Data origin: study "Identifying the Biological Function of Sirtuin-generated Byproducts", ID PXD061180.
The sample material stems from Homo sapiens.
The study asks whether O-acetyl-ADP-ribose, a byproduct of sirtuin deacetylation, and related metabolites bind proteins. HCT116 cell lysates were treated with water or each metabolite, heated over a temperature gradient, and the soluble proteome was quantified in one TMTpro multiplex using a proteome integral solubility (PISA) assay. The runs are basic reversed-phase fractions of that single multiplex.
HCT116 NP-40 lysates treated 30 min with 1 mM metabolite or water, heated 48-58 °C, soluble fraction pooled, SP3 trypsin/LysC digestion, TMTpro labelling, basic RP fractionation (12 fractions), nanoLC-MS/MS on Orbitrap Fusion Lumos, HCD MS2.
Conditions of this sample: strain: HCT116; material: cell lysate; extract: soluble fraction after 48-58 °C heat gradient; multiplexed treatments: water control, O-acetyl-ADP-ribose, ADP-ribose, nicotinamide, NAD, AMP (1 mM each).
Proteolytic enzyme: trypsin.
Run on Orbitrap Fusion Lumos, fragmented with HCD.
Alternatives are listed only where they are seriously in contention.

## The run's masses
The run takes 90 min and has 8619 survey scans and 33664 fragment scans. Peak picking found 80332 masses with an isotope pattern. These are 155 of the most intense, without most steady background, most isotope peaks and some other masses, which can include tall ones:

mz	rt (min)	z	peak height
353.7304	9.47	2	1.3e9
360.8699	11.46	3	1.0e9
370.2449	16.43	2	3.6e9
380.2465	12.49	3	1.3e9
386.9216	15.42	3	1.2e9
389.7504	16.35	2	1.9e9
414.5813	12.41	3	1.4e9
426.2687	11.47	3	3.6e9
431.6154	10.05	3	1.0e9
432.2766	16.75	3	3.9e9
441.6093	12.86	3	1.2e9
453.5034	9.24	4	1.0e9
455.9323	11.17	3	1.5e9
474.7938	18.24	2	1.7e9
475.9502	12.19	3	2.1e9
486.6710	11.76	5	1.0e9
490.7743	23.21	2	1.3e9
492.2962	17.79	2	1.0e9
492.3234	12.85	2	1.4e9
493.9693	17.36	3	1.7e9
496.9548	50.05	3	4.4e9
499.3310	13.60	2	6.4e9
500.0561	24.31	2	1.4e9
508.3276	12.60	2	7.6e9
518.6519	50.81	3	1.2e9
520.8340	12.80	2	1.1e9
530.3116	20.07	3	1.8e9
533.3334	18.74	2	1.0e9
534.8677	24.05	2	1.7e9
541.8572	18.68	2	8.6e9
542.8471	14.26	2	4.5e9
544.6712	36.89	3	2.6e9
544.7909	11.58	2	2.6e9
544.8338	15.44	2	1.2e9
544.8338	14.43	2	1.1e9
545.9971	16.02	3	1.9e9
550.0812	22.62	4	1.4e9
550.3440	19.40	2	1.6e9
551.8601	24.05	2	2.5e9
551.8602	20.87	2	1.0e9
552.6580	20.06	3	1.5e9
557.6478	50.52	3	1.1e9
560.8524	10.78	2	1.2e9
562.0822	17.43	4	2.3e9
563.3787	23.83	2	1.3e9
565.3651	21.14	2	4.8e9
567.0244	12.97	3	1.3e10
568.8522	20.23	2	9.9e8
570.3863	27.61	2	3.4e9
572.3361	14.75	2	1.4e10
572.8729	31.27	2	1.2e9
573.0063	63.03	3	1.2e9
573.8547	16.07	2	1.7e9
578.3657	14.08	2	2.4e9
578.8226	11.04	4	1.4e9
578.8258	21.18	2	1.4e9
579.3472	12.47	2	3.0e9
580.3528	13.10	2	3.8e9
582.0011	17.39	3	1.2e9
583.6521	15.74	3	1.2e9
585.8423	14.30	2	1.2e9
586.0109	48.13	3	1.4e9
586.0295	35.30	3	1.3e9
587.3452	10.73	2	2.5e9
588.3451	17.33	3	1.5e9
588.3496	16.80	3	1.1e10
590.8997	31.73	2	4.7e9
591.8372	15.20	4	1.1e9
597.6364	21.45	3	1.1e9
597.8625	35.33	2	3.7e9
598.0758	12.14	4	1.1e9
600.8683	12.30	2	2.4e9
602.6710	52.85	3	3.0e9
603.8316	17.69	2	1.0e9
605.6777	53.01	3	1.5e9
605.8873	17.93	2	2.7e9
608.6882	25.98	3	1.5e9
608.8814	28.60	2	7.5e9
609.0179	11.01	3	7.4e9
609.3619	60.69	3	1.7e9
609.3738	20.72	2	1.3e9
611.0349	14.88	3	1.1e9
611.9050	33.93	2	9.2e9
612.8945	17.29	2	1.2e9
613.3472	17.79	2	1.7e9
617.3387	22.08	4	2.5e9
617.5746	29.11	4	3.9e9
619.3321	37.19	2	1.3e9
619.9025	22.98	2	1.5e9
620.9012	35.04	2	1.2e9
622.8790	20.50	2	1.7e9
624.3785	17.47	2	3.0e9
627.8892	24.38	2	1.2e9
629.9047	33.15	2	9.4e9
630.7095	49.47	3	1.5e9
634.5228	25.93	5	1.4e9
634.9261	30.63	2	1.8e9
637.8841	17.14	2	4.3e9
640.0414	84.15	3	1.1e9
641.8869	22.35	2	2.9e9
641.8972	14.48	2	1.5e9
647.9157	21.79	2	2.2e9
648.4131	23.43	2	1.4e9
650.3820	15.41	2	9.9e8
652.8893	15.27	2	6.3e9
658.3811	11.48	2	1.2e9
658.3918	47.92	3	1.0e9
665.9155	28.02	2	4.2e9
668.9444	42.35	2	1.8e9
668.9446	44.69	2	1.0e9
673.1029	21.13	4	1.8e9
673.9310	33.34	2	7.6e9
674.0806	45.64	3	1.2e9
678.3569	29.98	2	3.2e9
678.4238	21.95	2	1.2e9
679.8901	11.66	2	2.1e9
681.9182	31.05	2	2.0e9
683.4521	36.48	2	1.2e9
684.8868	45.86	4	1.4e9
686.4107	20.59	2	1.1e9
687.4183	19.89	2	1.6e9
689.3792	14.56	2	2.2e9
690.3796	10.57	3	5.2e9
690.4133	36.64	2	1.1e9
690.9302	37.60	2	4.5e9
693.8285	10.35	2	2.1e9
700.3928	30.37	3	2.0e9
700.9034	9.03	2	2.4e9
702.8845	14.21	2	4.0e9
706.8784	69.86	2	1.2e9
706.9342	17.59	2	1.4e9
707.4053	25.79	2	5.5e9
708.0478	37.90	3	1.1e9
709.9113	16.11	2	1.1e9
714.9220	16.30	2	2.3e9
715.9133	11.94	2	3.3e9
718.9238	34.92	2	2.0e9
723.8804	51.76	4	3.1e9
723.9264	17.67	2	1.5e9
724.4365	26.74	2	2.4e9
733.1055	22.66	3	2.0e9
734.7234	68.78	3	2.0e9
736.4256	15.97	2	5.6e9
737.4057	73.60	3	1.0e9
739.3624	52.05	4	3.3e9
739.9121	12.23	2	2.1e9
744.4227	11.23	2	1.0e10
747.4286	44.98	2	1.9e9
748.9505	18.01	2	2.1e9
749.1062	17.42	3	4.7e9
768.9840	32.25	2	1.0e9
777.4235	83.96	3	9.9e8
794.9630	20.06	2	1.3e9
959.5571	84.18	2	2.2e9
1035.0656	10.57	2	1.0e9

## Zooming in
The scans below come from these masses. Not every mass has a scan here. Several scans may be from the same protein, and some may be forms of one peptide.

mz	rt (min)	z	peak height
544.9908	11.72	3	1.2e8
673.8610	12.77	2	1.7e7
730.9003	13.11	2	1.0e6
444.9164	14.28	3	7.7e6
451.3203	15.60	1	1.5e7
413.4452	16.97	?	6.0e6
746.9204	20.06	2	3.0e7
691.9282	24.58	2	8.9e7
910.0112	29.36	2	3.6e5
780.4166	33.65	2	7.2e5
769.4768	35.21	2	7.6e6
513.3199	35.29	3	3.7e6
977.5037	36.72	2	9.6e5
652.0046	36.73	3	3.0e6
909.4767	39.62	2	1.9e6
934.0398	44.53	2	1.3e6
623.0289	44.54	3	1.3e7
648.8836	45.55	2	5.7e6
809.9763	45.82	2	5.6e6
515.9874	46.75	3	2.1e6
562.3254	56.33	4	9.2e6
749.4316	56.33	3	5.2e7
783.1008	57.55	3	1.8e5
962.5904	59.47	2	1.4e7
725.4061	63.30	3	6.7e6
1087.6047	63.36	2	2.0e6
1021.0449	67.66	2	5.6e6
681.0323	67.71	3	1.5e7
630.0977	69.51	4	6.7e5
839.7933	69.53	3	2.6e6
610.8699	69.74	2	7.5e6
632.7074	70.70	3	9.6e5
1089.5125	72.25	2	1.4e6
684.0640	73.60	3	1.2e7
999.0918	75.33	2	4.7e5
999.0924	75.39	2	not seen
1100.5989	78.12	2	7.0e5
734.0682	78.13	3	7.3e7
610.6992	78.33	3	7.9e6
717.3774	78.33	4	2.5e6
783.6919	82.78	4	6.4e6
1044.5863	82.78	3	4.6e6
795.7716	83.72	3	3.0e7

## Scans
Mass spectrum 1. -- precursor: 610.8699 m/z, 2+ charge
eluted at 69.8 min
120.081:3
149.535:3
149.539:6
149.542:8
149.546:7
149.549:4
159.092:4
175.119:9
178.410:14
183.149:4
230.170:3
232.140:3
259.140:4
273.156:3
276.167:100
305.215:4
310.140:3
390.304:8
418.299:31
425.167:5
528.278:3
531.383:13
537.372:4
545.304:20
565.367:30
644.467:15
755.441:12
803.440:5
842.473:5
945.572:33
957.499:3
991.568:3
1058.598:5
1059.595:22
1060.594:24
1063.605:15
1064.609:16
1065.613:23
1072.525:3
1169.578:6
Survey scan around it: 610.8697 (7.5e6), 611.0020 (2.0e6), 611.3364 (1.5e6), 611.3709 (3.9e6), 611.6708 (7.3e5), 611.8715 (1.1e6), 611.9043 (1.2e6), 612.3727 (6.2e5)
Best match: (tmtpro)-ILLWDTR [very high]
Protein: Methylosome protein WDR77 (WDR77, Q9BQA1) (or a close relative)
Ion assignments:
y1	175.119
y2	276.167
y6	803.440
b1	418.299
b2	531.383
b3	644.467
b5	945.572
y2-NH3	259.140
a1	390.304
int. LLWD	528.278
immonium W	159.092
cleaved tag	305.215
Likely interfering peptide: (tmtpro)-LFPPDDSPLPVSSR (3+, m/z 611.00): y5 545.304, b2 565.367, y7 755.441, y8 842.473, y9 957.499, y10 1072.525, y11 1169.578

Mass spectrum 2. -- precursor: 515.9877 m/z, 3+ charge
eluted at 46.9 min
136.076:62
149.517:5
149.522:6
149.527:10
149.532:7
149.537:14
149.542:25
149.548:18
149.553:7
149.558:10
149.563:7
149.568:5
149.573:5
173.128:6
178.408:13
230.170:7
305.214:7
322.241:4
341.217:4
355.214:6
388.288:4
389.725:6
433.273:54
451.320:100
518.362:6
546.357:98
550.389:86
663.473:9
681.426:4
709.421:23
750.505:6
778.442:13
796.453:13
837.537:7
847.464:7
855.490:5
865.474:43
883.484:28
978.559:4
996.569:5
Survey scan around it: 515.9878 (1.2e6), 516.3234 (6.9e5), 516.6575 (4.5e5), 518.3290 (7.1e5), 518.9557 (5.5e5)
Best match: (tmtpro)-QLYSSLVK(tmtpro) [very high]
Protein: Myomegalin (PDE4DIP, Q5VU43)
Ion assignments:
y1	451.320
y2	550.389
y3	663.473
y4	750.505
y5	837.537
b1	433.273
b2	546.357
b3	709.421
b4	796.453
b5	883.484
b6	996.569
b4-H2O	778.442
b5-H2O	865.474
b6-H2O	978.559
a2	518.362
a3	681.426
a5	855.490
immonium Y	136.076
cleaved tag	305.214

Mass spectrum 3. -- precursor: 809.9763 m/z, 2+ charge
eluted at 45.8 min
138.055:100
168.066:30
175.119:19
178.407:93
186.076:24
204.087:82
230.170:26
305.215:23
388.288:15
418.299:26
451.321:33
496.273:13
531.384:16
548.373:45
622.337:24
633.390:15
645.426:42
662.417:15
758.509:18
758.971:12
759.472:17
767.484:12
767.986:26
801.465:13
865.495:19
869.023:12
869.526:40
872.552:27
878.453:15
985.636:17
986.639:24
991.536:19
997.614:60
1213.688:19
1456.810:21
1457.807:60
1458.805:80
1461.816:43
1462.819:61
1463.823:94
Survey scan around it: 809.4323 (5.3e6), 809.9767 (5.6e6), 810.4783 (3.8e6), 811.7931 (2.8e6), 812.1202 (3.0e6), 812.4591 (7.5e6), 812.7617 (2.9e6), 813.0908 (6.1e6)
Best match: (tmtpro)-TTDQQLIQVIR [moderate]
Protein: Cleavage and polyadenylation specificity factor subunit 7 (CPSF7, Q8N684), if the peptide is right
Ion assignments:
y1	175.119
y8	997.614
y10	1213.688
b3	622.337
b5	878.453
b6	991.536
precursor-NH3++	801.465
cleaved tag	305.215

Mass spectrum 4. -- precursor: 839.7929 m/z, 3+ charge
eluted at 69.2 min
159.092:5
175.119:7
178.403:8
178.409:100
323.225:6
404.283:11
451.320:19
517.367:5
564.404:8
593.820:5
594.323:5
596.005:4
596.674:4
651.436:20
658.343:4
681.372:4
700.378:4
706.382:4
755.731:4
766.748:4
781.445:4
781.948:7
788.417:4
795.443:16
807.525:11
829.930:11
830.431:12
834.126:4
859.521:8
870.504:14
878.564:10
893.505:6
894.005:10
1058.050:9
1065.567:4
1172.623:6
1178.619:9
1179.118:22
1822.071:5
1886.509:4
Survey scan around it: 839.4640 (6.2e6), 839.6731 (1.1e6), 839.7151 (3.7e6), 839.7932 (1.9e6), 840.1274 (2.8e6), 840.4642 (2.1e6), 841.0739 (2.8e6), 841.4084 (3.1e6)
Best match: (tmtpro)-VILNDITEEC(cam)RPPSSLITR [high]
Protein: Integrin-linked kinase-associated serine/threonine phosphatase 2C (ILKAP, Q9H0C8)
Ion assignments:
y1	175.119
y8	870.504
y10++	593.820
y11++	658.343
y14++	829.930
b1	404.283
b2	517.367
b5	859.521
precursor-NH3+++	834.126
y10++ isotope	594.323
y14++ isotope	830.431

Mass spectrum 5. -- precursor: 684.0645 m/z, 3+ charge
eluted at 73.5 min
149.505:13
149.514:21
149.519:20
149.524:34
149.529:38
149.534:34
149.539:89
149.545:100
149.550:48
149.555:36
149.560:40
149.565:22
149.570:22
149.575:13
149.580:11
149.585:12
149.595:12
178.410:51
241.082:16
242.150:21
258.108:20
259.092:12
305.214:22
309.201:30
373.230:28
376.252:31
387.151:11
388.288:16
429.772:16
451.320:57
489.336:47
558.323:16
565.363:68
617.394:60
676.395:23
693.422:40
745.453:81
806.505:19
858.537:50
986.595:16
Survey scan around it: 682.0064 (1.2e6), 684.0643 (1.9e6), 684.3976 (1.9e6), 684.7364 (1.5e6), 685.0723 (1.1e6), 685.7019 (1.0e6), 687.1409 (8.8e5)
Best match: (tmtpro)-ALQQLQEELQNK(tmtpro) [very high]
Protein: Myomegalin (PDE4DIP, Q5VU43)
Ion assignments:
y1	451.320
y2	565.363
y3	693.422
y4	806.505
b1	376.252
b2	489.336
b3	617.394
b4	745.453
b5	858.537
b6	986.595
y3-NH3	676.395
int. QEE	387.151
cleaved tag	305.214

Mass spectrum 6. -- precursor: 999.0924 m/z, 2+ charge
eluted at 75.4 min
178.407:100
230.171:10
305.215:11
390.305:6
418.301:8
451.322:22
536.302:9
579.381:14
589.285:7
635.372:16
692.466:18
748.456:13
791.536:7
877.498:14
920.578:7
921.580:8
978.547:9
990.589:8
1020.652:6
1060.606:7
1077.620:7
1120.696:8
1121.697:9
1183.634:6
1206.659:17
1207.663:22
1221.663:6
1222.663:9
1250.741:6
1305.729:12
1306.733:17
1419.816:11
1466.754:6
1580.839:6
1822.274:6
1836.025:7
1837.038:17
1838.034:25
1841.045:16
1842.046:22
Best match: (tmtpro)-GSSVLETVEVLQK(tmtpro) [very high]
Protein: Uridine 5'-monophosphate synthase (UMPS, P11172)
Ion assignments:
y1	451.322
y2	579.381
y3	692.466
y4	791.536
y5	920.578
y7	1120.696
b3	536.302
b4	635.372
b5	748.456
b6	877.498
b7	978.547
b8	1077.620
b9	1206.659
b10	1305.729
precursor-NH3++	990.589
cleaved tag	305.215
y5 isotope	921.580
y7 isotope	1121.697
b9 isotope	1207.663
b10 isotope	1306.733

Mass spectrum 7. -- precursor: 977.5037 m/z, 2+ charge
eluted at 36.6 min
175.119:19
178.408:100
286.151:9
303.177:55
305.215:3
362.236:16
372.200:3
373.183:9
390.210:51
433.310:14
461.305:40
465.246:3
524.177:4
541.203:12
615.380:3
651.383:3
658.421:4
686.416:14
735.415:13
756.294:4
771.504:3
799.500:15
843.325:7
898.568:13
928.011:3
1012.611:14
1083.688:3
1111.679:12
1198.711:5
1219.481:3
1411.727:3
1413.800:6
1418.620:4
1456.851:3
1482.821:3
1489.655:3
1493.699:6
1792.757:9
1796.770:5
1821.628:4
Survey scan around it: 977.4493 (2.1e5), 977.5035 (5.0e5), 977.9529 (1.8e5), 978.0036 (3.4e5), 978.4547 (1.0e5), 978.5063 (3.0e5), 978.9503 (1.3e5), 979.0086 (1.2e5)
Best match: (tmtpro)-GVPGAIVNVSSQC(triox)SQR [high]
Protein: L-xylulose reductase (DCXR, Q7Z4W1)
Ion assignments:
y1	175.119
y2	303.177
y3	390.210
y4	541.203
y6	756.294
y7	843.325
y14	1493.699
b1	362.236
b2	461.305
b4	615.380
b5	686.416
b6	799.500
b7	898.568
b8	1012.611
b9	1111.679
b10	1198.711
b12	1413.800
y2-NH3	286.151
y3-H2O	372.200
y3-NH3	373.183
y4-NH3	524.177
a2	433.310
a5	658.421
a6	771.504
a9	1083.688
cleaved tag	305.215

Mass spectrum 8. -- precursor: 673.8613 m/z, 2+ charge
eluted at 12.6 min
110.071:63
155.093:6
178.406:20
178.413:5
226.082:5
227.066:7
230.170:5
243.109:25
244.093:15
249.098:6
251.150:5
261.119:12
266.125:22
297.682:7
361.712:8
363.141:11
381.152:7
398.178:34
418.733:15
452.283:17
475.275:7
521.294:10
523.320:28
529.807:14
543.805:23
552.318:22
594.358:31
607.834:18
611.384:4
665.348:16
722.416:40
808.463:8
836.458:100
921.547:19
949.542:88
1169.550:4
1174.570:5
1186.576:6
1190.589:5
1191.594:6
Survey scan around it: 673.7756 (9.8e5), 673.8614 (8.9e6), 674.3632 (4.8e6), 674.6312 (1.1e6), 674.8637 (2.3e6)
Best match: (tmtpro)-FAAQNLHQN [very high]
Protein: Integrin-linked kinase-associated serine/threonine phosphatase 2C (ILKAP, Q9H0C8)
Ion assignments:
y2	261.119
y3	398.178
b1	452.283
b2	523.320
b3	594.358
b4	722.416
b5	836.458
b6	949.542
b7++	543.805
b8++	607.834
y2-H2O	243.109
y2-NH3	244.093
y3-NH3	381.152
a5	808.463
a6	921.547
precursor-NH3++	665.348
int. LH	251.150
int. HQ	266.125
immonium H	110.071

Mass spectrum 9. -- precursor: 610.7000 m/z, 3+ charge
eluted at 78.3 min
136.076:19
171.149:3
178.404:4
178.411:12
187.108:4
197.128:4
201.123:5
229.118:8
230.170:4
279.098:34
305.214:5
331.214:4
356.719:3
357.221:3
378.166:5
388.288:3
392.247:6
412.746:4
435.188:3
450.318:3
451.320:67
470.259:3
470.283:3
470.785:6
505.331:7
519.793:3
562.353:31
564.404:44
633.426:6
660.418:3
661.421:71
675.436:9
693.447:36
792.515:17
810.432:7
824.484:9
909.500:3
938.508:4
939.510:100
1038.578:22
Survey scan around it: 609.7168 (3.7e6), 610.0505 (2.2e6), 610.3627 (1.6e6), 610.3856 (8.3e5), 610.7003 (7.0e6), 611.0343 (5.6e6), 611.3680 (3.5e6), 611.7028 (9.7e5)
Best match: (tmtpro)-SIGVYDVVELK(tmtpro) [very high]
Protein: Cleavage and polyadenylation specificity factor subunit 7 (CPSF7, Q8N684)
Ion assignments:
y1	451.320
y2	564.404
y3	693.447
y4	792.515
b1	392.247
b2	505.331
b3	562.353
b4	661.421
b5	824.484
b6	939.510
b7	1038.578
y3-H2O	675.436
a4	633.426
int. VE-CO	201.123
int. VE	229.118
int. YD	279.098
int. VYD	378.166
int. GVYD	435.188
immonium Y	136.076
cleaved tag	305.214

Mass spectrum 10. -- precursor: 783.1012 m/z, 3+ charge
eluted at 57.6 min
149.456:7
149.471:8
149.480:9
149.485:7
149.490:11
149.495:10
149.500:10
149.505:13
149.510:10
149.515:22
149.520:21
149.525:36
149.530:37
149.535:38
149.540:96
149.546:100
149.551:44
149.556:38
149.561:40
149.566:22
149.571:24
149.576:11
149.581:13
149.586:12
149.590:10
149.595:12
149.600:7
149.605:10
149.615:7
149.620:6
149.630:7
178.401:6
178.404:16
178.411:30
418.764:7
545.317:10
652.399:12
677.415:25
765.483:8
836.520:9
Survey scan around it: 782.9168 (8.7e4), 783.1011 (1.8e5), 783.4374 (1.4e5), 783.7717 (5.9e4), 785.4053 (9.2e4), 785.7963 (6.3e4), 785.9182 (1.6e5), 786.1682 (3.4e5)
Best match: (tmtpro)-YIAIASTTVETTDPEK(tmtpro) [high]
Protein: Rab GDP dissociation inhibitor alpha (GDI1, P31150)
Ion assignments:
y3	677.415
b3	652.399
b4	765.483
b5	836.520

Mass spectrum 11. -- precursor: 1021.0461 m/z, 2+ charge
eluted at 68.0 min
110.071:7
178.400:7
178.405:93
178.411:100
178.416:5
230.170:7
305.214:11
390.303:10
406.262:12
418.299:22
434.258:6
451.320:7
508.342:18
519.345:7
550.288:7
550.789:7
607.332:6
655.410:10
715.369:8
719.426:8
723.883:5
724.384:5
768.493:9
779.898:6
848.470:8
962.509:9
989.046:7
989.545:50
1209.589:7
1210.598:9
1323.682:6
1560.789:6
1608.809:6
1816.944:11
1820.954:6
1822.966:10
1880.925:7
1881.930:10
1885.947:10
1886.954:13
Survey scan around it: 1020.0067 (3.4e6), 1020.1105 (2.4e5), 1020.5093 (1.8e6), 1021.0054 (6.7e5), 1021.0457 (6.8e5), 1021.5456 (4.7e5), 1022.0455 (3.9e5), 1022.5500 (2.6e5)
Best match: (tmtpro)-ITAEEM(ox)YDIFGK(tmtpro) [very high]
Protein: Splicing factor 3B subunit 6 (SF3B6, Q9Y3B4)
Ion assignments:
y1	451.320
y2	508.342
y3	655.410
y4	768.493
b1	418.299
b2	519.345
b4	719.426
b5	848.470
b8-CH4SO	1209.589
a1	390.303
precursor-CH4SO++	989.046
cleaved tag	305.214
b8-CH4SO isotope	1210.598

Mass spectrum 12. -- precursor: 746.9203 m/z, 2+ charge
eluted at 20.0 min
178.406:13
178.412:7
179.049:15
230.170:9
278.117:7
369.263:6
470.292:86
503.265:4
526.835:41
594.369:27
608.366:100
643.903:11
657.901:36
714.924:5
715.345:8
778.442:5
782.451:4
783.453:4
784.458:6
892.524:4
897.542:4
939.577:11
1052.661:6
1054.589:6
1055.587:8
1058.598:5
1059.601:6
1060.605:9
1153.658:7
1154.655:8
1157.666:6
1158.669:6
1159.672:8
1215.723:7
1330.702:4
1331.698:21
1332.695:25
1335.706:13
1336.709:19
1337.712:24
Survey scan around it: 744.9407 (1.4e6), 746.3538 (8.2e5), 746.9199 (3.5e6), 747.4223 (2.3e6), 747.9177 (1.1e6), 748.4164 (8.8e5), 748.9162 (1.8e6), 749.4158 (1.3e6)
Best match: (tmtpro)-K(tmtpro)SDIYVC(cam) [high]
Protein: Rab GDP dissociation inhibitor alpha (GDI1, P31150) (or a close relative)
Ion assignments:
y1	179.049
y2	278.117
b3	939.577
b4	1052.661
b4++	526.835
b5	1215.723
b5++	608.366
b6++	657.901

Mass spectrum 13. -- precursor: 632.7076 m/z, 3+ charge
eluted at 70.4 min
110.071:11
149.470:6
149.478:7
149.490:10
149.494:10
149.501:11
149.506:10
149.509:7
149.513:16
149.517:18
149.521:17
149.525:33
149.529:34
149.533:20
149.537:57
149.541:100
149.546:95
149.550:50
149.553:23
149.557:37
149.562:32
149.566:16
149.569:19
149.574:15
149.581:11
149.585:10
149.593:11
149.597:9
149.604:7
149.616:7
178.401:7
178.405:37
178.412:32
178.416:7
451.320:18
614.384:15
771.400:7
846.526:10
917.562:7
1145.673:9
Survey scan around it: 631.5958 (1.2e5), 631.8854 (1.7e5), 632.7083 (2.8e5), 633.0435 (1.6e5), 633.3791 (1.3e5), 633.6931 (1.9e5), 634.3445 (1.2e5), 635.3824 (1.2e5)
Best match: (tmtpro)-VLTLDALDHYK(tmtpro) [moderate]
Protein: Inverted formin-2 (INF2, Q27J81), if the peptide is right
Ion assignments:
y1	451.320
y2	614.384
b5	846.526
b6	917.562
b8	1145.673
immonium H	110.071

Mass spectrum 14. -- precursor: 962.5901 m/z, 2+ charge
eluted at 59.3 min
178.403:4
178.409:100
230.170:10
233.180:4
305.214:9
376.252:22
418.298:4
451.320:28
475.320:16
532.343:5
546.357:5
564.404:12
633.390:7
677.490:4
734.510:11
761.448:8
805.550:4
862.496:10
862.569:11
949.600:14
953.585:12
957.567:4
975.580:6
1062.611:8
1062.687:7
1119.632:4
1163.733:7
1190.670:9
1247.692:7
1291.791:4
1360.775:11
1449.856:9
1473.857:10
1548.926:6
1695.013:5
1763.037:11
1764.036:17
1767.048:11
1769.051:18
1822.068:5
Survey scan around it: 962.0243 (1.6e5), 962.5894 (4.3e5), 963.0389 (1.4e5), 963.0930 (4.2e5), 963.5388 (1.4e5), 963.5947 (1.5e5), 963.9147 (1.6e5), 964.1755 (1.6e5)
Best match: (tmtpro)-AVGTQTLSGAGLLK(tmtpro) [very high]
Protein: Sorting nexin-1 (SNX1, Q13596)
Ion assignments:
y1	451.320
y2	564.404
y3	677.490
y4	734.510
y5	805.550
y6	862.569
y7	949.600
y8	1062.687
y9	1163.733
y10	1291.791
y12	1449.856
y13	1548.926
b1	376.252
b2	475.320
b3	532.343
b4	633.390
b5	761.448
b6	862.496
b7	975.580
b8	1062.611
b9	1119.632
b10	1190.670
b11	1247.692
b12	1360.775
b13	1473.857
b7-H2O	957.567
precursor-H2O++	953.585
cleaved tag	305.214

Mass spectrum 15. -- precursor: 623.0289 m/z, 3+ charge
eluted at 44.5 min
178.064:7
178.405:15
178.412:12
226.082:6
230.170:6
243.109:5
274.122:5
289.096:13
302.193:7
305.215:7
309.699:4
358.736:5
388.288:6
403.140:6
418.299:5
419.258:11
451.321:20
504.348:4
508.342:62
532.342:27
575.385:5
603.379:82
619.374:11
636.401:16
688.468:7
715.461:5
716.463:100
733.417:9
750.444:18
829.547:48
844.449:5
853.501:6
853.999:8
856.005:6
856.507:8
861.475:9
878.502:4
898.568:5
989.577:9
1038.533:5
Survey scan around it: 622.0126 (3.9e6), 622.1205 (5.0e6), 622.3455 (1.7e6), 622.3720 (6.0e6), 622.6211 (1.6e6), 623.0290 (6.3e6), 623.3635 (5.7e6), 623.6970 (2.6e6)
Best match: (tmtpro)-NLALLC(cam)QNQGK(tmtpro) [very high]
Protein: Kinesin light chain 1 (KLC1, Q07866) (or a close relative)
Ion assignments:
y1	451.321
y2	508.342
y3	636.401
y4	750.444
y5	878.502
y6	1038.533
b1	419.258
b2	532.342
b3	603.379
b4	716.463
b5	829.547
b6	989.577
y3-NH3	619.374
y4-NH3	733.417
y5-NH3	861.475
a2	504.348
a3	575.385
a4	688.468
int. QN	243.109
int. LC(cam)	274.122
int. C(cam)Q	289.096
int. C(cam)QN	403.140
cleaved tag	305.215

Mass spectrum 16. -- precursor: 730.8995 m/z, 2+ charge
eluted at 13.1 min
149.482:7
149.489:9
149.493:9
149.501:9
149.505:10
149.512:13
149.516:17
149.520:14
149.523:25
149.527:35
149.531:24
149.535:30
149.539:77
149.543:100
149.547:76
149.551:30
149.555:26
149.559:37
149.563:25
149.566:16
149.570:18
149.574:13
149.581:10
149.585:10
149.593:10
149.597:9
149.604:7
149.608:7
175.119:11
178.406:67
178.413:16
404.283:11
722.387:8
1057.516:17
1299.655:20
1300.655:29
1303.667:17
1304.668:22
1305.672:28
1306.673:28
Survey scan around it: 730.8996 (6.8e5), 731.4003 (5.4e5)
Best match: (tmtpro)-VFANEVNAHR [low]
Protein: Microtubule-actin cross-linking factor 1, isoforms 1/2/3/4/5 (MACF1, Q9UPN3), if the peptide is right
Ion assignments:
y1	175.119
y9	1057.516
b1	404.283
precursor-NH3++	722.387

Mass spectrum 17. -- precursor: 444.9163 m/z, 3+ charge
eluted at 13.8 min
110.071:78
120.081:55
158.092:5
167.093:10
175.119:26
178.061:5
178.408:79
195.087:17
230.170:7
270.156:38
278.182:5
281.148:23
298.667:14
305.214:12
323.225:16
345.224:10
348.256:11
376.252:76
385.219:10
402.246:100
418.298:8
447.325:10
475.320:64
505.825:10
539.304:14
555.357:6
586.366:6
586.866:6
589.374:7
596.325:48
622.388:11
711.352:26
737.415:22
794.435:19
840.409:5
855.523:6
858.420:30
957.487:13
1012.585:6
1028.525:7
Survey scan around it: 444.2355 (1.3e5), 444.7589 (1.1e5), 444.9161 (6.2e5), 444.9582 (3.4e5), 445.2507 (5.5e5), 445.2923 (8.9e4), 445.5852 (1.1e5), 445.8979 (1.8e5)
Best match: (tmtpro)-AVFDGHGGIR [very high]
Protein: Integrin-linked kinase-associated serine/threonine phosphatase 2C (ILKAP, Q9H0C8)
Ion assignments:
y1	175.119
y3	345.224
y4	402.246
y5	539.304
y5++	270.156
y6	596.325
y6++	298.667
y7	711.352
y8	858.420
y9	957.487
b1	376.252
b2	475.320
b3	622.388
b4	737.415
b5	794.435
y1-NH3	158.092
y4-NH3	385.219
y8-H2O	840.409
a1	348.256
a2	447.325
int. GH-CO	167.093
int. GH	195.087
immonium H	110.071
immonium F	120.081
cleaved tag	305.214

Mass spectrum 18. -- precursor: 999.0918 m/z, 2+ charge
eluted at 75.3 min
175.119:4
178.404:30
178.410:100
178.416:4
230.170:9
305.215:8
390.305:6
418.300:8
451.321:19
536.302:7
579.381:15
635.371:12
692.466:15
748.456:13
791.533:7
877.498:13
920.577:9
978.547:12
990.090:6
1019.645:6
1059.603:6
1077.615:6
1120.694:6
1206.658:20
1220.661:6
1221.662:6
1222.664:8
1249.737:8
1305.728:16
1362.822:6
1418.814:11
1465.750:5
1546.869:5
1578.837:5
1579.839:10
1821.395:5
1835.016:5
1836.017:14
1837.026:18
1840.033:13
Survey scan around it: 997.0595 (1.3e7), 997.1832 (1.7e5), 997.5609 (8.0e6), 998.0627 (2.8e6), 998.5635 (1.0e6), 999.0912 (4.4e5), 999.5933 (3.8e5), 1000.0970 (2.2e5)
Same precursor as scan 6 and at about the same time. Recurring here: scan 6's b9, b10, y1, y2, y3, y4, y5 and y7.
Best match: (tmtpro)-GSSVLETVEVLQK(tmtpro) [very high]
Protein: Uridine 5'-monophosphate synthase (UMPS, P11172)
Ion assignments:
y1	451.321
y2	579.381
y3	692.466
y4	791.533
y5	920.577
y6	1019.645
y7	1120.694
y8	1249.737
y9	1362.822
b3	536.302
b4	635.371
b5	748.456
b6	877.498
b7	978.547
b8	1077.615
b9	1206.658
b10	1305.728
b11	1418.814
b12	1546.869
b8-H2O	1059.603
precursor-H2O++	990.090
cleaved tag	305.215

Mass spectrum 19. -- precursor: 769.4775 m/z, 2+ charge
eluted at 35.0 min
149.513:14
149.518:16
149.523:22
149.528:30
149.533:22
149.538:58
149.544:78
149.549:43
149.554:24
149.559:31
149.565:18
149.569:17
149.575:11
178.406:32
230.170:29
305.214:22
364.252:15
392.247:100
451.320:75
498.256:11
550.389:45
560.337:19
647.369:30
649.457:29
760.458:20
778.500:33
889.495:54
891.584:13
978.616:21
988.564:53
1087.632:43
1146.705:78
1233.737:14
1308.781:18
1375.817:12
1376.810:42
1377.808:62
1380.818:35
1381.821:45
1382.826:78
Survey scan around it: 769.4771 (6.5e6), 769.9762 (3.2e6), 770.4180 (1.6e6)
Best match: (tmtpro)-SPASIEVVK(tmtpro) [very high]
Protein: Guanine nucleotide-binding protein-like 3 (GNL3, Q9BVP2)
Ion assignments:
y1	451.320
y2	550.389
y3	649.457
y4	778.500
y5	891.584
y6	978.616
y8	1146.705
b1	392.247
b3	560.337
b4	647.369
b5	760.458
b6	889.495
b7	988.564
b8	1087.632
a1	364.252
int. PASIE	498.256
cleaved tag	305.214

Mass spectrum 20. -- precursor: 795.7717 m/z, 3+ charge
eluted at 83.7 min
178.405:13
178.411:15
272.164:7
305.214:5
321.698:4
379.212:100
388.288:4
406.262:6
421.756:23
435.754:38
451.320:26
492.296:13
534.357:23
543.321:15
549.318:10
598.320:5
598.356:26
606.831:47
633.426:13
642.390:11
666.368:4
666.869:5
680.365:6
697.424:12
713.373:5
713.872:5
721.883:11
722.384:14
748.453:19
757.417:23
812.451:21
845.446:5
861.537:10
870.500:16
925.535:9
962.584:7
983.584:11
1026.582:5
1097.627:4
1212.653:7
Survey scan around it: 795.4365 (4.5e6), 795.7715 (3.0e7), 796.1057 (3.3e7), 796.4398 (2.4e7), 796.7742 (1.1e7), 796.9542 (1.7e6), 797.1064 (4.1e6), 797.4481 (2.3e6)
Best match: (tmtpro)-THVDILNDFTLDVM(ox)K(tmtpro) [very high]
Protein: Uridine 5'-monophosphate synthase (UMPS, P11172)
Ion assignments:
y1	451.320
y2	598.356
y3	697.424
y4	812.451
y5	925.535
y6	1026.582
b1	406.262
b2	543.321
b2++	272.164
b3	642.390
b3++	321.698
b4	757.417
b4++	379.212
b5	870.500
b5++	435.754
b6	983.584
b6++	492.296
b7	1097.627
b7++	549.318
b8	1212.653
b8++	606.831
b9++	680.365
y2-CH4SO	534.357
y3-CH4SO	633.426
y4-CH4SO	748.453
y5-CH4SO	861.537
y6-CH4SO	962.584
b8-NH3++	598.320
b10-H2O++	721.883
cleaved tag	305.214
b10-H2O++ isotope	722.384

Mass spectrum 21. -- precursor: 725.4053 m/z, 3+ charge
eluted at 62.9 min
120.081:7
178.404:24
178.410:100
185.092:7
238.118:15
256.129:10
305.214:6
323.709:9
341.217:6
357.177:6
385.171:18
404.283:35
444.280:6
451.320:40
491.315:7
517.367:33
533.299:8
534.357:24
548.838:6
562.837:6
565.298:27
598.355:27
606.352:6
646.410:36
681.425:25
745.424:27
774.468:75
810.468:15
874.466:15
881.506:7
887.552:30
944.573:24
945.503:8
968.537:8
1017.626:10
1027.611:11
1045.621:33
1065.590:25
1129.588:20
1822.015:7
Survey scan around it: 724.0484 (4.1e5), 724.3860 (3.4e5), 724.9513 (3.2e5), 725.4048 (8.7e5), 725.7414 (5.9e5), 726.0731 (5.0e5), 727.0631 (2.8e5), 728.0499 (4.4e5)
Best match: (tmtpro)-VIEQLGTPSAEFM(ox)K(tmtpro) [very high]
Protein: Mitogen-activated protein kinase 9 (MAPK9, P45984)
Ion assignments:
y1	451.320
y2	598.355
y3	745.424
y4	874.466
y5	945.503
y7	1129.588
y7++	565.298
b1	404.283
b2	517.367
b3	646.410
b4	774.468
b5	887.552
b6	944.573
b7	1045.621
y2-CH4SO	534.357
y3-CH4SO	681.425
y4-CH4SO	810.468
y5-CH4SO	881.506
y6-CH4SO	968.537
y7-CH4SO	1065.590
y7-CH4SO++	533.299
b7-H2O	1027.611
a7	1017.626
int. PS	185.092
int. GTP-H2O	238.118
int. GTP	256.129
int. TPSA	357.177
int. PSAE	385.171
immonium F	120.081
cleaved tag	305.214

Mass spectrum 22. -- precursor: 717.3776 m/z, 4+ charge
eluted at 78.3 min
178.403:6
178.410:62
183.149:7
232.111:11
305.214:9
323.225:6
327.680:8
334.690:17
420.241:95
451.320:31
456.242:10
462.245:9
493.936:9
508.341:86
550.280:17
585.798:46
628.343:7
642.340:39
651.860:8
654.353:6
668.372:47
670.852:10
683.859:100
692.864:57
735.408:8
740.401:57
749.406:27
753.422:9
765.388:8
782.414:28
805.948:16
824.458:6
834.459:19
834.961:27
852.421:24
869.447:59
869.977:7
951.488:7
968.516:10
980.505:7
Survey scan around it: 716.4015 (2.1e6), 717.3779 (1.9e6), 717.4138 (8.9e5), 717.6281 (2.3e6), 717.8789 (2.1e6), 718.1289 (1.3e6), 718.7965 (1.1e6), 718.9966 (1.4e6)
Best match: (tmtpro)-DPHVAM(ox)QALTLLGAC(cam)VSNC(cam)GK(tmtpro) [very high]
Protein: Signal transducing adapter molecule 1 (STAM, Q92783)
Ion assignments:
y1	451.320
y2	508.341
y3	668.372
y3++	334.690
y4	782.414
y5	869.447
y6	968.516
b1	420.241
b3	654.353
b3++	327.680
b4	753.422
b5	824.458
b7++	550.280
b8++	585.798
b9++	642.340
b10++	692.864
b11++	749.406
b12++	805.948
b13++	834.459
b14++	869.977
y4-NH3	765.388
y5-NH3	852.421
y6-NH3	951.488
b4-H2O	735.408
b10-H2O++	683.859
b11-H2O++	740.401
cleaved tag	305.214
b13++ isotope	834.961

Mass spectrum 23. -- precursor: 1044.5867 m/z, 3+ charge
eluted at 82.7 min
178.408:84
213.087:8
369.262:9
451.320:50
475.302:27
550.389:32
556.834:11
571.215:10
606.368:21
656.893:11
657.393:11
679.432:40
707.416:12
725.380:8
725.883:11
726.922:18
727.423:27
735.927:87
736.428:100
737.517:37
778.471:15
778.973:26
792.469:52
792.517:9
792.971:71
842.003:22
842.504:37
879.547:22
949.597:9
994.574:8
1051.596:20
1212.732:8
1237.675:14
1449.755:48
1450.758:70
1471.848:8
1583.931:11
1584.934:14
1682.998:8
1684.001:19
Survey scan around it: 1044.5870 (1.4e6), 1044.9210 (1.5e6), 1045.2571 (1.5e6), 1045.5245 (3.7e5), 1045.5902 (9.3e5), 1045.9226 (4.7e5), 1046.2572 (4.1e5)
Best match: (tmtpro)-K(tmtpro)PDYVTTGIVPDWGDSIEVK(tmtpro) [very high]
Protein: Methionine aminopeptidase 1D, mitochondrial (METAP1D, Q6UB28)
Ion assignments:
y1	451.320
y2	550.389
y3	679.432
y4	792.517
y5	879.547
y6	994.574
y7	1051.596
y8	1237.675
y10	1449.755
y10++	725.380
b1	737.517
b1++	369.262
b3	949.597
b3++	475.302
b4++	556.834
b5++	606.368
b6++	656.893
b7++	707.416
b8++	735.927
b9	1583.931
b9++	792.469
b10	1682.998
b10++	842.003
b8-H2O++	726.922
int. PD	213.087
int. PDWGD	571.215
b6++ isotope	657.393
y10++ isotope	725.883
b8-H2O++ isotope	727.423
b8++ isotope	736.428
b9++ isotope	792.971
b10++ isotope	842.504
y10 isotope	1450.758
b9 isotope	1584.934

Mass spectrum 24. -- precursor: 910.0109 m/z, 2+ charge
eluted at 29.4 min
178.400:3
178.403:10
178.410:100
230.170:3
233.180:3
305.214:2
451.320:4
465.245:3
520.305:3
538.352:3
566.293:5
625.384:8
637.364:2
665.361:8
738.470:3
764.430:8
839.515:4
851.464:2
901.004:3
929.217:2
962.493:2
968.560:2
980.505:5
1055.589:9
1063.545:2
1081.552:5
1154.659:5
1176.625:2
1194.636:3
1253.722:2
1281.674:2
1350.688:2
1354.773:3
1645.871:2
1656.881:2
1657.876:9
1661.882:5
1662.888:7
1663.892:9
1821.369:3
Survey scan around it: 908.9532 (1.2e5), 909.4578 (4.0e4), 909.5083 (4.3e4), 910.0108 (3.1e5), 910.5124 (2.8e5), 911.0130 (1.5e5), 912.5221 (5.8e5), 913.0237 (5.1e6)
Best match: (tmtpro)-C(cam)TVVSETISSK(tmtpro) [very high]
Protein: Protein SPT2 homolog (SPTY2D1, Q68D10)
Ion assignments:
y1	451.320
y2	538.352
y3	625.384
y4	738.470
y5	839.515
y6	968.560
y7	1055.589
y8	1154.659
y9	1253.722
y10	1354.773
b1	465.245
b2	566.293
b3	665.361
b4	764.430
b5	851.464
b6	980.505
b7	1081.552
b8	1194.636
b9	1281.674
b6-H2O	962.493
b7-H2O	1063.545
b8-H2O	1176.625
b10-H2O	1350.688
a3	637.364
precursor-H2O++	901.004
cleaved tag	305.214

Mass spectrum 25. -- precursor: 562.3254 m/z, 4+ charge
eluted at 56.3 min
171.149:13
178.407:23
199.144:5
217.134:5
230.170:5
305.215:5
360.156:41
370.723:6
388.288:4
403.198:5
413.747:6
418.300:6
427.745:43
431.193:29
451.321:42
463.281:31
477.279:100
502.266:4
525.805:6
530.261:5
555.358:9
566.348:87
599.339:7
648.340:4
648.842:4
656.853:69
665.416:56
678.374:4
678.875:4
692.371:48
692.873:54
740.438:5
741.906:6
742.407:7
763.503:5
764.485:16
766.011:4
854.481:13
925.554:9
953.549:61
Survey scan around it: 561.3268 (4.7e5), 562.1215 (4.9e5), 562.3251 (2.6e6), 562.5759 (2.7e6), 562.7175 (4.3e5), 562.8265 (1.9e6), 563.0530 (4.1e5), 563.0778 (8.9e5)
Best match: (tmtpro)-IHGQNVPFDAVVVDK(tmtpro) [very high]
Protein: Calsyntenin-1 (CLSTN1, O94985)
Ion assignments:
y1	451.321
y2	566.348
y3	665.416
y4	764.485
b1	418.300
b2	555.358
b4	740.438
b4++	370.723
b5	854.481
b5++	427.745
b6	953.549
b6++	477.279
b7++	525.805
b8++	599.339
b9++	656.853
b10++	692.371
b11++	741.906
b9-NH3++	648.340
a6	925.554
int. VV-CO	171.149
int. VV	199.144
int. PFD	360.156
int. PFDA	431.193
int. PFDAV	530.261
cleaved tag	305.215
b9-NH3++ isotope	648.842
b10++ isotope	692.873
b11++ isotope	742.407

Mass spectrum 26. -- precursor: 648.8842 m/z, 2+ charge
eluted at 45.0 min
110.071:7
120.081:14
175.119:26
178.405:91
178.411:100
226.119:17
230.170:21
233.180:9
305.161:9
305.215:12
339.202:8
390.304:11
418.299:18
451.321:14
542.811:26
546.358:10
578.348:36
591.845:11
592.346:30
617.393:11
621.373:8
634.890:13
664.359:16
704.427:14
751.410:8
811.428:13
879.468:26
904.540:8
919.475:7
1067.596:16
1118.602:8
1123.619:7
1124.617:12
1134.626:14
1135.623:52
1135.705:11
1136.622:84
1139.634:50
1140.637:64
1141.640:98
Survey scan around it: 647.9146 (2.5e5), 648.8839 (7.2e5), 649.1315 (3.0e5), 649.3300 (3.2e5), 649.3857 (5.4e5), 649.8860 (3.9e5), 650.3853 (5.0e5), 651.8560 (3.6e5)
Best match: (tmtpro)-LQASISAFR [very high]
Protein: Inverted formin-2 (INF2, Q27J81)
Ion assignments:
y1	175.119
y7	751.410
y8	879.468
b1	418.299
b2	546.358
b3	617.393
b4	704.427
b6	904.540
y2-NH3	305.161
a1	390.304
immonium F	120.081
cleaved tag	305.215

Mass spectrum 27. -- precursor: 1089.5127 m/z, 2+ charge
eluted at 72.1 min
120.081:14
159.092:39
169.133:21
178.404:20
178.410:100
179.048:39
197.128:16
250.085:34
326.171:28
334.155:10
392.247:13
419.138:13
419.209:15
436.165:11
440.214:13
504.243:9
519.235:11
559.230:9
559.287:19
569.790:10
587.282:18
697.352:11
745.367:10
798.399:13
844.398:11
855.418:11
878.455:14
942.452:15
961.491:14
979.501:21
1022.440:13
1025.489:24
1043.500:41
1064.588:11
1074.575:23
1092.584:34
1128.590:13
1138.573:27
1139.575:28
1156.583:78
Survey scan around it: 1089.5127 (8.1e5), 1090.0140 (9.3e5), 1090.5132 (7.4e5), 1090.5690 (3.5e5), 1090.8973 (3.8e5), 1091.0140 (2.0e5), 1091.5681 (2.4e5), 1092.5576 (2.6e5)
Best match: (tmtpro)-SGM(ox)TTGSTLPVEGGFWAC(cam) [very high]
Protein: L-xylulose reductase (DCXR, Q7Z4W1)
Ion assignments:
y1	179.048
y2	250.085
y3	436.165
y9	1022.440
b1	392.247
b4	697.352
b5	798.399
b6	855.418
b7	942.452
b8	1043.500
b9	1156.583
b7-CH4SO	878.455
b8-CH4SO	979.501
b8-H2O	1025.489
b9-CH4SO	1092.584
b9-H2O	1138.573
a9	1128.590
int. PV-CO	169.133
int. PV	197.128
int. PVE	326.171
int. FW	334.155
int. PVEGG	440.214
int. PVEGGF	587.282
immonium F	120.081
immonium W	159.092
b9-H2O isotope	1139.575

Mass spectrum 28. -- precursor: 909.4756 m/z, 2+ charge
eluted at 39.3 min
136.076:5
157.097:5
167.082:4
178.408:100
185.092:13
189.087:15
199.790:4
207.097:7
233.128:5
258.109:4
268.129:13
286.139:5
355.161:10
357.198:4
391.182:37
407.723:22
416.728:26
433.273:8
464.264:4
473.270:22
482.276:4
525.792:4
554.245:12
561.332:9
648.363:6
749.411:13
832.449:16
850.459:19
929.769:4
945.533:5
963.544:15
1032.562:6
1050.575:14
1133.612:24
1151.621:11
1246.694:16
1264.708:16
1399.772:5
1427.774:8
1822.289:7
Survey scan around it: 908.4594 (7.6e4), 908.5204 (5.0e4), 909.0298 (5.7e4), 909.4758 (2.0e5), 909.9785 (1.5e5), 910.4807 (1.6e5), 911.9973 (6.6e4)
Best match: (tmtpro)-QQSTTLSTLYPSTS [very high]
Protein: Signal transducing adapter molecule 1 (STAM, Q92783)
Ion assignments:
y2	207.097
y4	391.182
y5	554.245
b1	433.273
b2	561.332
b3	648.363
b4	749.411
b5	850.459
b6	963.544
b7	1050.575
b8	1151.621
b9	1264.708
b10	1427.774
y2-H2O	189.087
b5-H2O	832.449
b6-H2O	945.533
b7-H2O	1032.562
b8-H2O	1133.612
b9-H2O	1246.694
a10	1399.772
int. PS-CO	157.097
int. PS-H2O	167.082
int. PS	185.092
int. PST-H2O	268.129
int. PST	286.139
immonium Y	136.076

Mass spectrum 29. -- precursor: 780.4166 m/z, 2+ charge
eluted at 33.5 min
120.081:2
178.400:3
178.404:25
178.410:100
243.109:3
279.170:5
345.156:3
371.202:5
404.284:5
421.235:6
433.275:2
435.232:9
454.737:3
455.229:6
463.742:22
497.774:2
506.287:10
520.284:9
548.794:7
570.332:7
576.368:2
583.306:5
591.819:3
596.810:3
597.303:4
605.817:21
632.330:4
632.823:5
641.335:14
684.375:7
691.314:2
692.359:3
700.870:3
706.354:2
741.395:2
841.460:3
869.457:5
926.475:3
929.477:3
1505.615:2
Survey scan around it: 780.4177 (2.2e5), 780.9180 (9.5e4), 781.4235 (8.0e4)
Best match: (tmtpro)-GAHNGQGLGNAFL [very high]
Protein: Obg-like ATPase 1 (OLA1, Q9NTK5)
Ion assignments:
y2	279.170
b2	433.275
b3	570.332
b4	684.375
b5	741.395
b6	869.457
b6++	435.232
b7	926.475
b7++	463.742
b8++	520.284
b9++	548.794
b10++	605.817
b11++	641.335
b7-H2O++	454.737
b7-NH3++	455.229
b10-H2O++	596.810
b10-NH3++	597.303
b11-H2O++	632.330
b11-NH3++	632.823
b12-NH3++	706.354
a6	841.460
int. GQG	243.109
immonium F	120.081

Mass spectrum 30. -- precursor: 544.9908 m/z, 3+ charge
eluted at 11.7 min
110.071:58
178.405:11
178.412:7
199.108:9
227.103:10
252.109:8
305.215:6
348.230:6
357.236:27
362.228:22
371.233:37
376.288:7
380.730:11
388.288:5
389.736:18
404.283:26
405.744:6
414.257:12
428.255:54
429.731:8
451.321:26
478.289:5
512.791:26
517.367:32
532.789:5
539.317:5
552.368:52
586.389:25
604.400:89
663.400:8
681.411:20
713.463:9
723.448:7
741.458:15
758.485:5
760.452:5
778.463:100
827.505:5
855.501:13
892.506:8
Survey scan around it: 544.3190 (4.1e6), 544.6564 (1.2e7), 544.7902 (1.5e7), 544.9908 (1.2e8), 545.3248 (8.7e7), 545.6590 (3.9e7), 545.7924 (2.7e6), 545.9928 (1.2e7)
Best match: (tmtpro)-VISHNPETK(tmtpro) [very high]
Protein: Large ribosomal subunit protein uL2 (RPL8, P62917)
Ion assignments:
y1	451.321
y2	552.368
y3	681.411
y4	778.463
y4++	389.736
y5	892.506
b1	404.283
b2	517.367
b3	604.400
b4	741.458
b4++	371.233
b5	855.501
b5++	428.255
y3-H2O	663.400
y4-H2O	760.452
y4-H2O++	380.730
b3-H2O	586.389
b4-H2O	723.448
b4-H2O++	362.228
b7-NH3++	532.789
a1	376.288
a4	713.463
a5	827.505
precursor-NH3+++	539.317
int. PE-CO	199.108
int. PE	227.103
int. HN	252.109
immonium H	110.071
cleaved tag	305.215

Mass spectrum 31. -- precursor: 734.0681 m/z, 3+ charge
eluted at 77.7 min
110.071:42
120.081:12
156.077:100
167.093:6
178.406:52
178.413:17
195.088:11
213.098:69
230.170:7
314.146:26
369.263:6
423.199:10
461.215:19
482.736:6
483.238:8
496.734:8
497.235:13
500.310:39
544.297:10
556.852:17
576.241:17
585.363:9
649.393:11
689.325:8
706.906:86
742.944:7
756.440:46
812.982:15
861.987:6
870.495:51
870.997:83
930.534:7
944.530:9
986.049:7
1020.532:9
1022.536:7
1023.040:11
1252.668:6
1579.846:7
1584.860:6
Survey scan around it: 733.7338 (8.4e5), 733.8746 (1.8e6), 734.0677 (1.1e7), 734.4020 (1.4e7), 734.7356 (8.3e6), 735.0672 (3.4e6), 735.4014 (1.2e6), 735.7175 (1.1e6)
Best match: (tmtpro)-K(tmtpro)FDLGQDVIDFTGH [very high]
Protein: Rab GDP dissociation inhibitor alpha (GDI1, P31150) (or a close relative)
Ion assignments:
y1	156.077
y2	213.098
y3	314.146
y4	461.215
y5	576.241
y6	689.325
b1++	369.263
b3++	500.310
b4++	556.852
b5++	585.363
b6++	649.393
b7++	706.906
b8++	756.440
b9++	812.982
b10++	870.495
y2-H2O	195.088
b10-NH3++	861.987
b12-NH3++	986.049
immonium H	110.071
immonium F	120.081
b10++ isotope	870.997

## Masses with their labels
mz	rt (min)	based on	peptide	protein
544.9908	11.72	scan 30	(tmtpro)-VISHNPETK(tmtpro)	RPL8
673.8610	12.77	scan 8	(tmtpro)-FAAQNLHQN	ILKAP
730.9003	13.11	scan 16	(tmtpro)-VFANEVNAHR (uncertain)	MACF1, if the peptide is right
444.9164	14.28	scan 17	(tmtpro)-AVFDGHGGIR	ILKAP
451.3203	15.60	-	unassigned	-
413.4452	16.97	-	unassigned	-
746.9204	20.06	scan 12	(tmtpro)-K(tmtpro)SDIYVC(cam)	GDI1 (or a close relative)
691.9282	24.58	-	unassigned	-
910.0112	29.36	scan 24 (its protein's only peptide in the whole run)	(tmtpro)-C(cam)TVVSETISSK(tmtpro)	SPTY2D1 (rests on one peptide)
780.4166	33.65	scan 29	(tmtpro)-GAHNGQGLGNAFL	OLA1
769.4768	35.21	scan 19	(tmtpro)-SPASIEVVK(tmtpro)	GNL3
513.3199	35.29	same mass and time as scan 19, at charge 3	(tmtpro)-SPASIEVVK(tmtpro)	GNL3
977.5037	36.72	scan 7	(tmtpro)-GVPGAIVNVSSQC(triox)SQR	DCXR
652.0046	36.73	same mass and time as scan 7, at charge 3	(tmtpro)-GVPGAIVNVSSQC(triox)SQR	DCXR
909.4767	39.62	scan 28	(tmtpro)-QQSTTLSTLYPSTS	STAM
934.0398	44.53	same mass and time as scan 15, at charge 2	(tmtpro)-NLALLC(cam)QNQGK(tmtpro)	KLC1 (or a close relative)
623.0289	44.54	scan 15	(tmtpro)-NLALLC(cam)QNQGK(tmtpro)	KLC1 (or a close relative)
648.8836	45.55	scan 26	(tmtpro)-LQASISAFR	INF2
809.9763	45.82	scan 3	(tmtpro)-TTDQQLIQVIR (uncertain)	CPSF7, if the peptide is right
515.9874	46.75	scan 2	(tmtpro)-QLYSSLVK(tmtpro)	PDE4DIP
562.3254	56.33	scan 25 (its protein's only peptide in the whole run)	(tmtpro)-IHGQNVPFDAVVVDK(tmtpro)	CLSTN1 (rests on one peptide)
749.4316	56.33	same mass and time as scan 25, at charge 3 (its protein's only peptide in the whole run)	(tmtpro)-IHGQNVPFDAVVVDK(tmtpro)	CLSTN1 (rests on one peptide)
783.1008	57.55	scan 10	(tmtpro)-YIAIASTTVETTDPEK(tmtpro)	GDI1
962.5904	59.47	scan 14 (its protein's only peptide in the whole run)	(tmtpro)-AVGTQTLSGAGLLK(tmtpro)	SNX1 (rests on one peptide)
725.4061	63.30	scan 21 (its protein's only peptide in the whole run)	(tmtpro)-VIEQLGTPSAEFM(ox)K(tmtpro)	MAPK9 (rests on one peptide)
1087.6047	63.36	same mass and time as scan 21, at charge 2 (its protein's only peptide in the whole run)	(tmtpro)-VIEQLGTPSAEFM(ox)K(tmtpro)	MAPK9 (rests on one peptide)
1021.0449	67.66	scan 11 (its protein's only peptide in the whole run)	(tmtpro)-ITAEEM(ox)YDIFGK(tmtpro)	SF3B6 (rests on one peptide)
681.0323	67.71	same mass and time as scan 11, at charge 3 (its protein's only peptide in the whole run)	(tmtpro)-ITAEEM(ox)YDIFGK(tmtpro)	SF3B6 (rests on one peptide)
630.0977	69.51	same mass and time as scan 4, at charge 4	(tmtpro)-VILNDITEEC(cam)RPPSSLITR	ILKAP
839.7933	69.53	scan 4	(tmtpro)-VILNDITEEC(cam)RPPSSLITR	ILKAP
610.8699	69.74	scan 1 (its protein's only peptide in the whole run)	(tmtpro)-ILLWDTR	WDR77 (or a close relative) (rests on one peptide)
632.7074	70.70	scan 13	(tmtpro)-VLTLDALDHYK(tmtpro) (uncertain)	INF2, if the peptide is right
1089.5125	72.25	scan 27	(tmtpro)-SGM(ox)TTGSTLPVEGGFWAC(cam)	DCXR
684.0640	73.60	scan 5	(tmtpro)-ALQQLQEELQNK(tmtpro)	PDE4DIP
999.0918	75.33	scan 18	(tmtpro)-GSSVLETVEVLQK(tmtpro)	UMPS
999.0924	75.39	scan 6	(tmtpro)-GSSVLETVEVLQK(tmtpro)	UMPS
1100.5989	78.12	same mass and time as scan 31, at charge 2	(tmtpro)-K(tmtpro)FDLGQDVIDFTGH	GDI1 (or a close relative)
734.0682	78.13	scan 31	(tmtpro)-K(tmtpro)FDLGQDVIDFTGH	GDI1 (or a close relative)
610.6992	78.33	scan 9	(tmtpro)-SIGVYDVVELK(tmtpro)	CPSF7
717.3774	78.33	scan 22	(tmtpro)-DPHVAM(ox)QALTLLGAC(cam)VSNC(cam)GK(tmtpro)	STAM
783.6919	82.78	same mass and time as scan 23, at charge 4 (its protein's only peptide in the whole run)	(tmtpro)-K(tmtpro)PDYVTTGIVPDWGDSIEVK(tmtpro)	METAP1D (rests on one peptide)
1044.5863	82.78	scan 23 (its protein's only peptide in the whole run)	(tmtpro)-K(tmtpro)PDYVTTGIVPDWGDSIEVK(tmtpro)	METAP1D (rests on one peptide)
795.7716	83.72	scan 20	(tmtpro)-THVDILNDFTLDVM(ox)K(tmtpro)	UMPS

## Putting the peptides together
- Scans 2 and 5: 2 peptides of Myomegalin (PDE4DIP, Q5VU43). These scans cover residues 403-414 and 882-889 of its 2346 residues.
- Scans 4, 8 and 17: 3 peptides of Integrin-linked kinase-associated serine/threonine phosphatase 2C (ILKAP, Q9H0C8). These scans cover residues 126-144, 149-158 and 162-170 of its 392 residues.
- Scans 6, 18 and 20: 2 peptides of Uridine 5'-monophosphate synthase (UMPS, P11172). These scans cover residues 129-141 and 282-296 of its 480 residues.
- Scans 7 and 27: 2 peptides of L-xylulose reductase (DCXR, Q7Z4W1). These scans cover residues 126-141 and 227-244 of its 244 residues.
- Scans 10, 12 and 31: 3 peptides of Rab GDP dissociation inhibitor alpha (GDI1, P31150). These scans cover residues 174-187, 329-335 and 349-364 of its 447 residues. 2 of the peptides could also come from a close relative.
- Scans 22 and 28: 2 peptides of Signal transducing adapter molecule 1 (STAM, Q92783). These scans cover residues 58-78 and 189-202 of its 540 residues.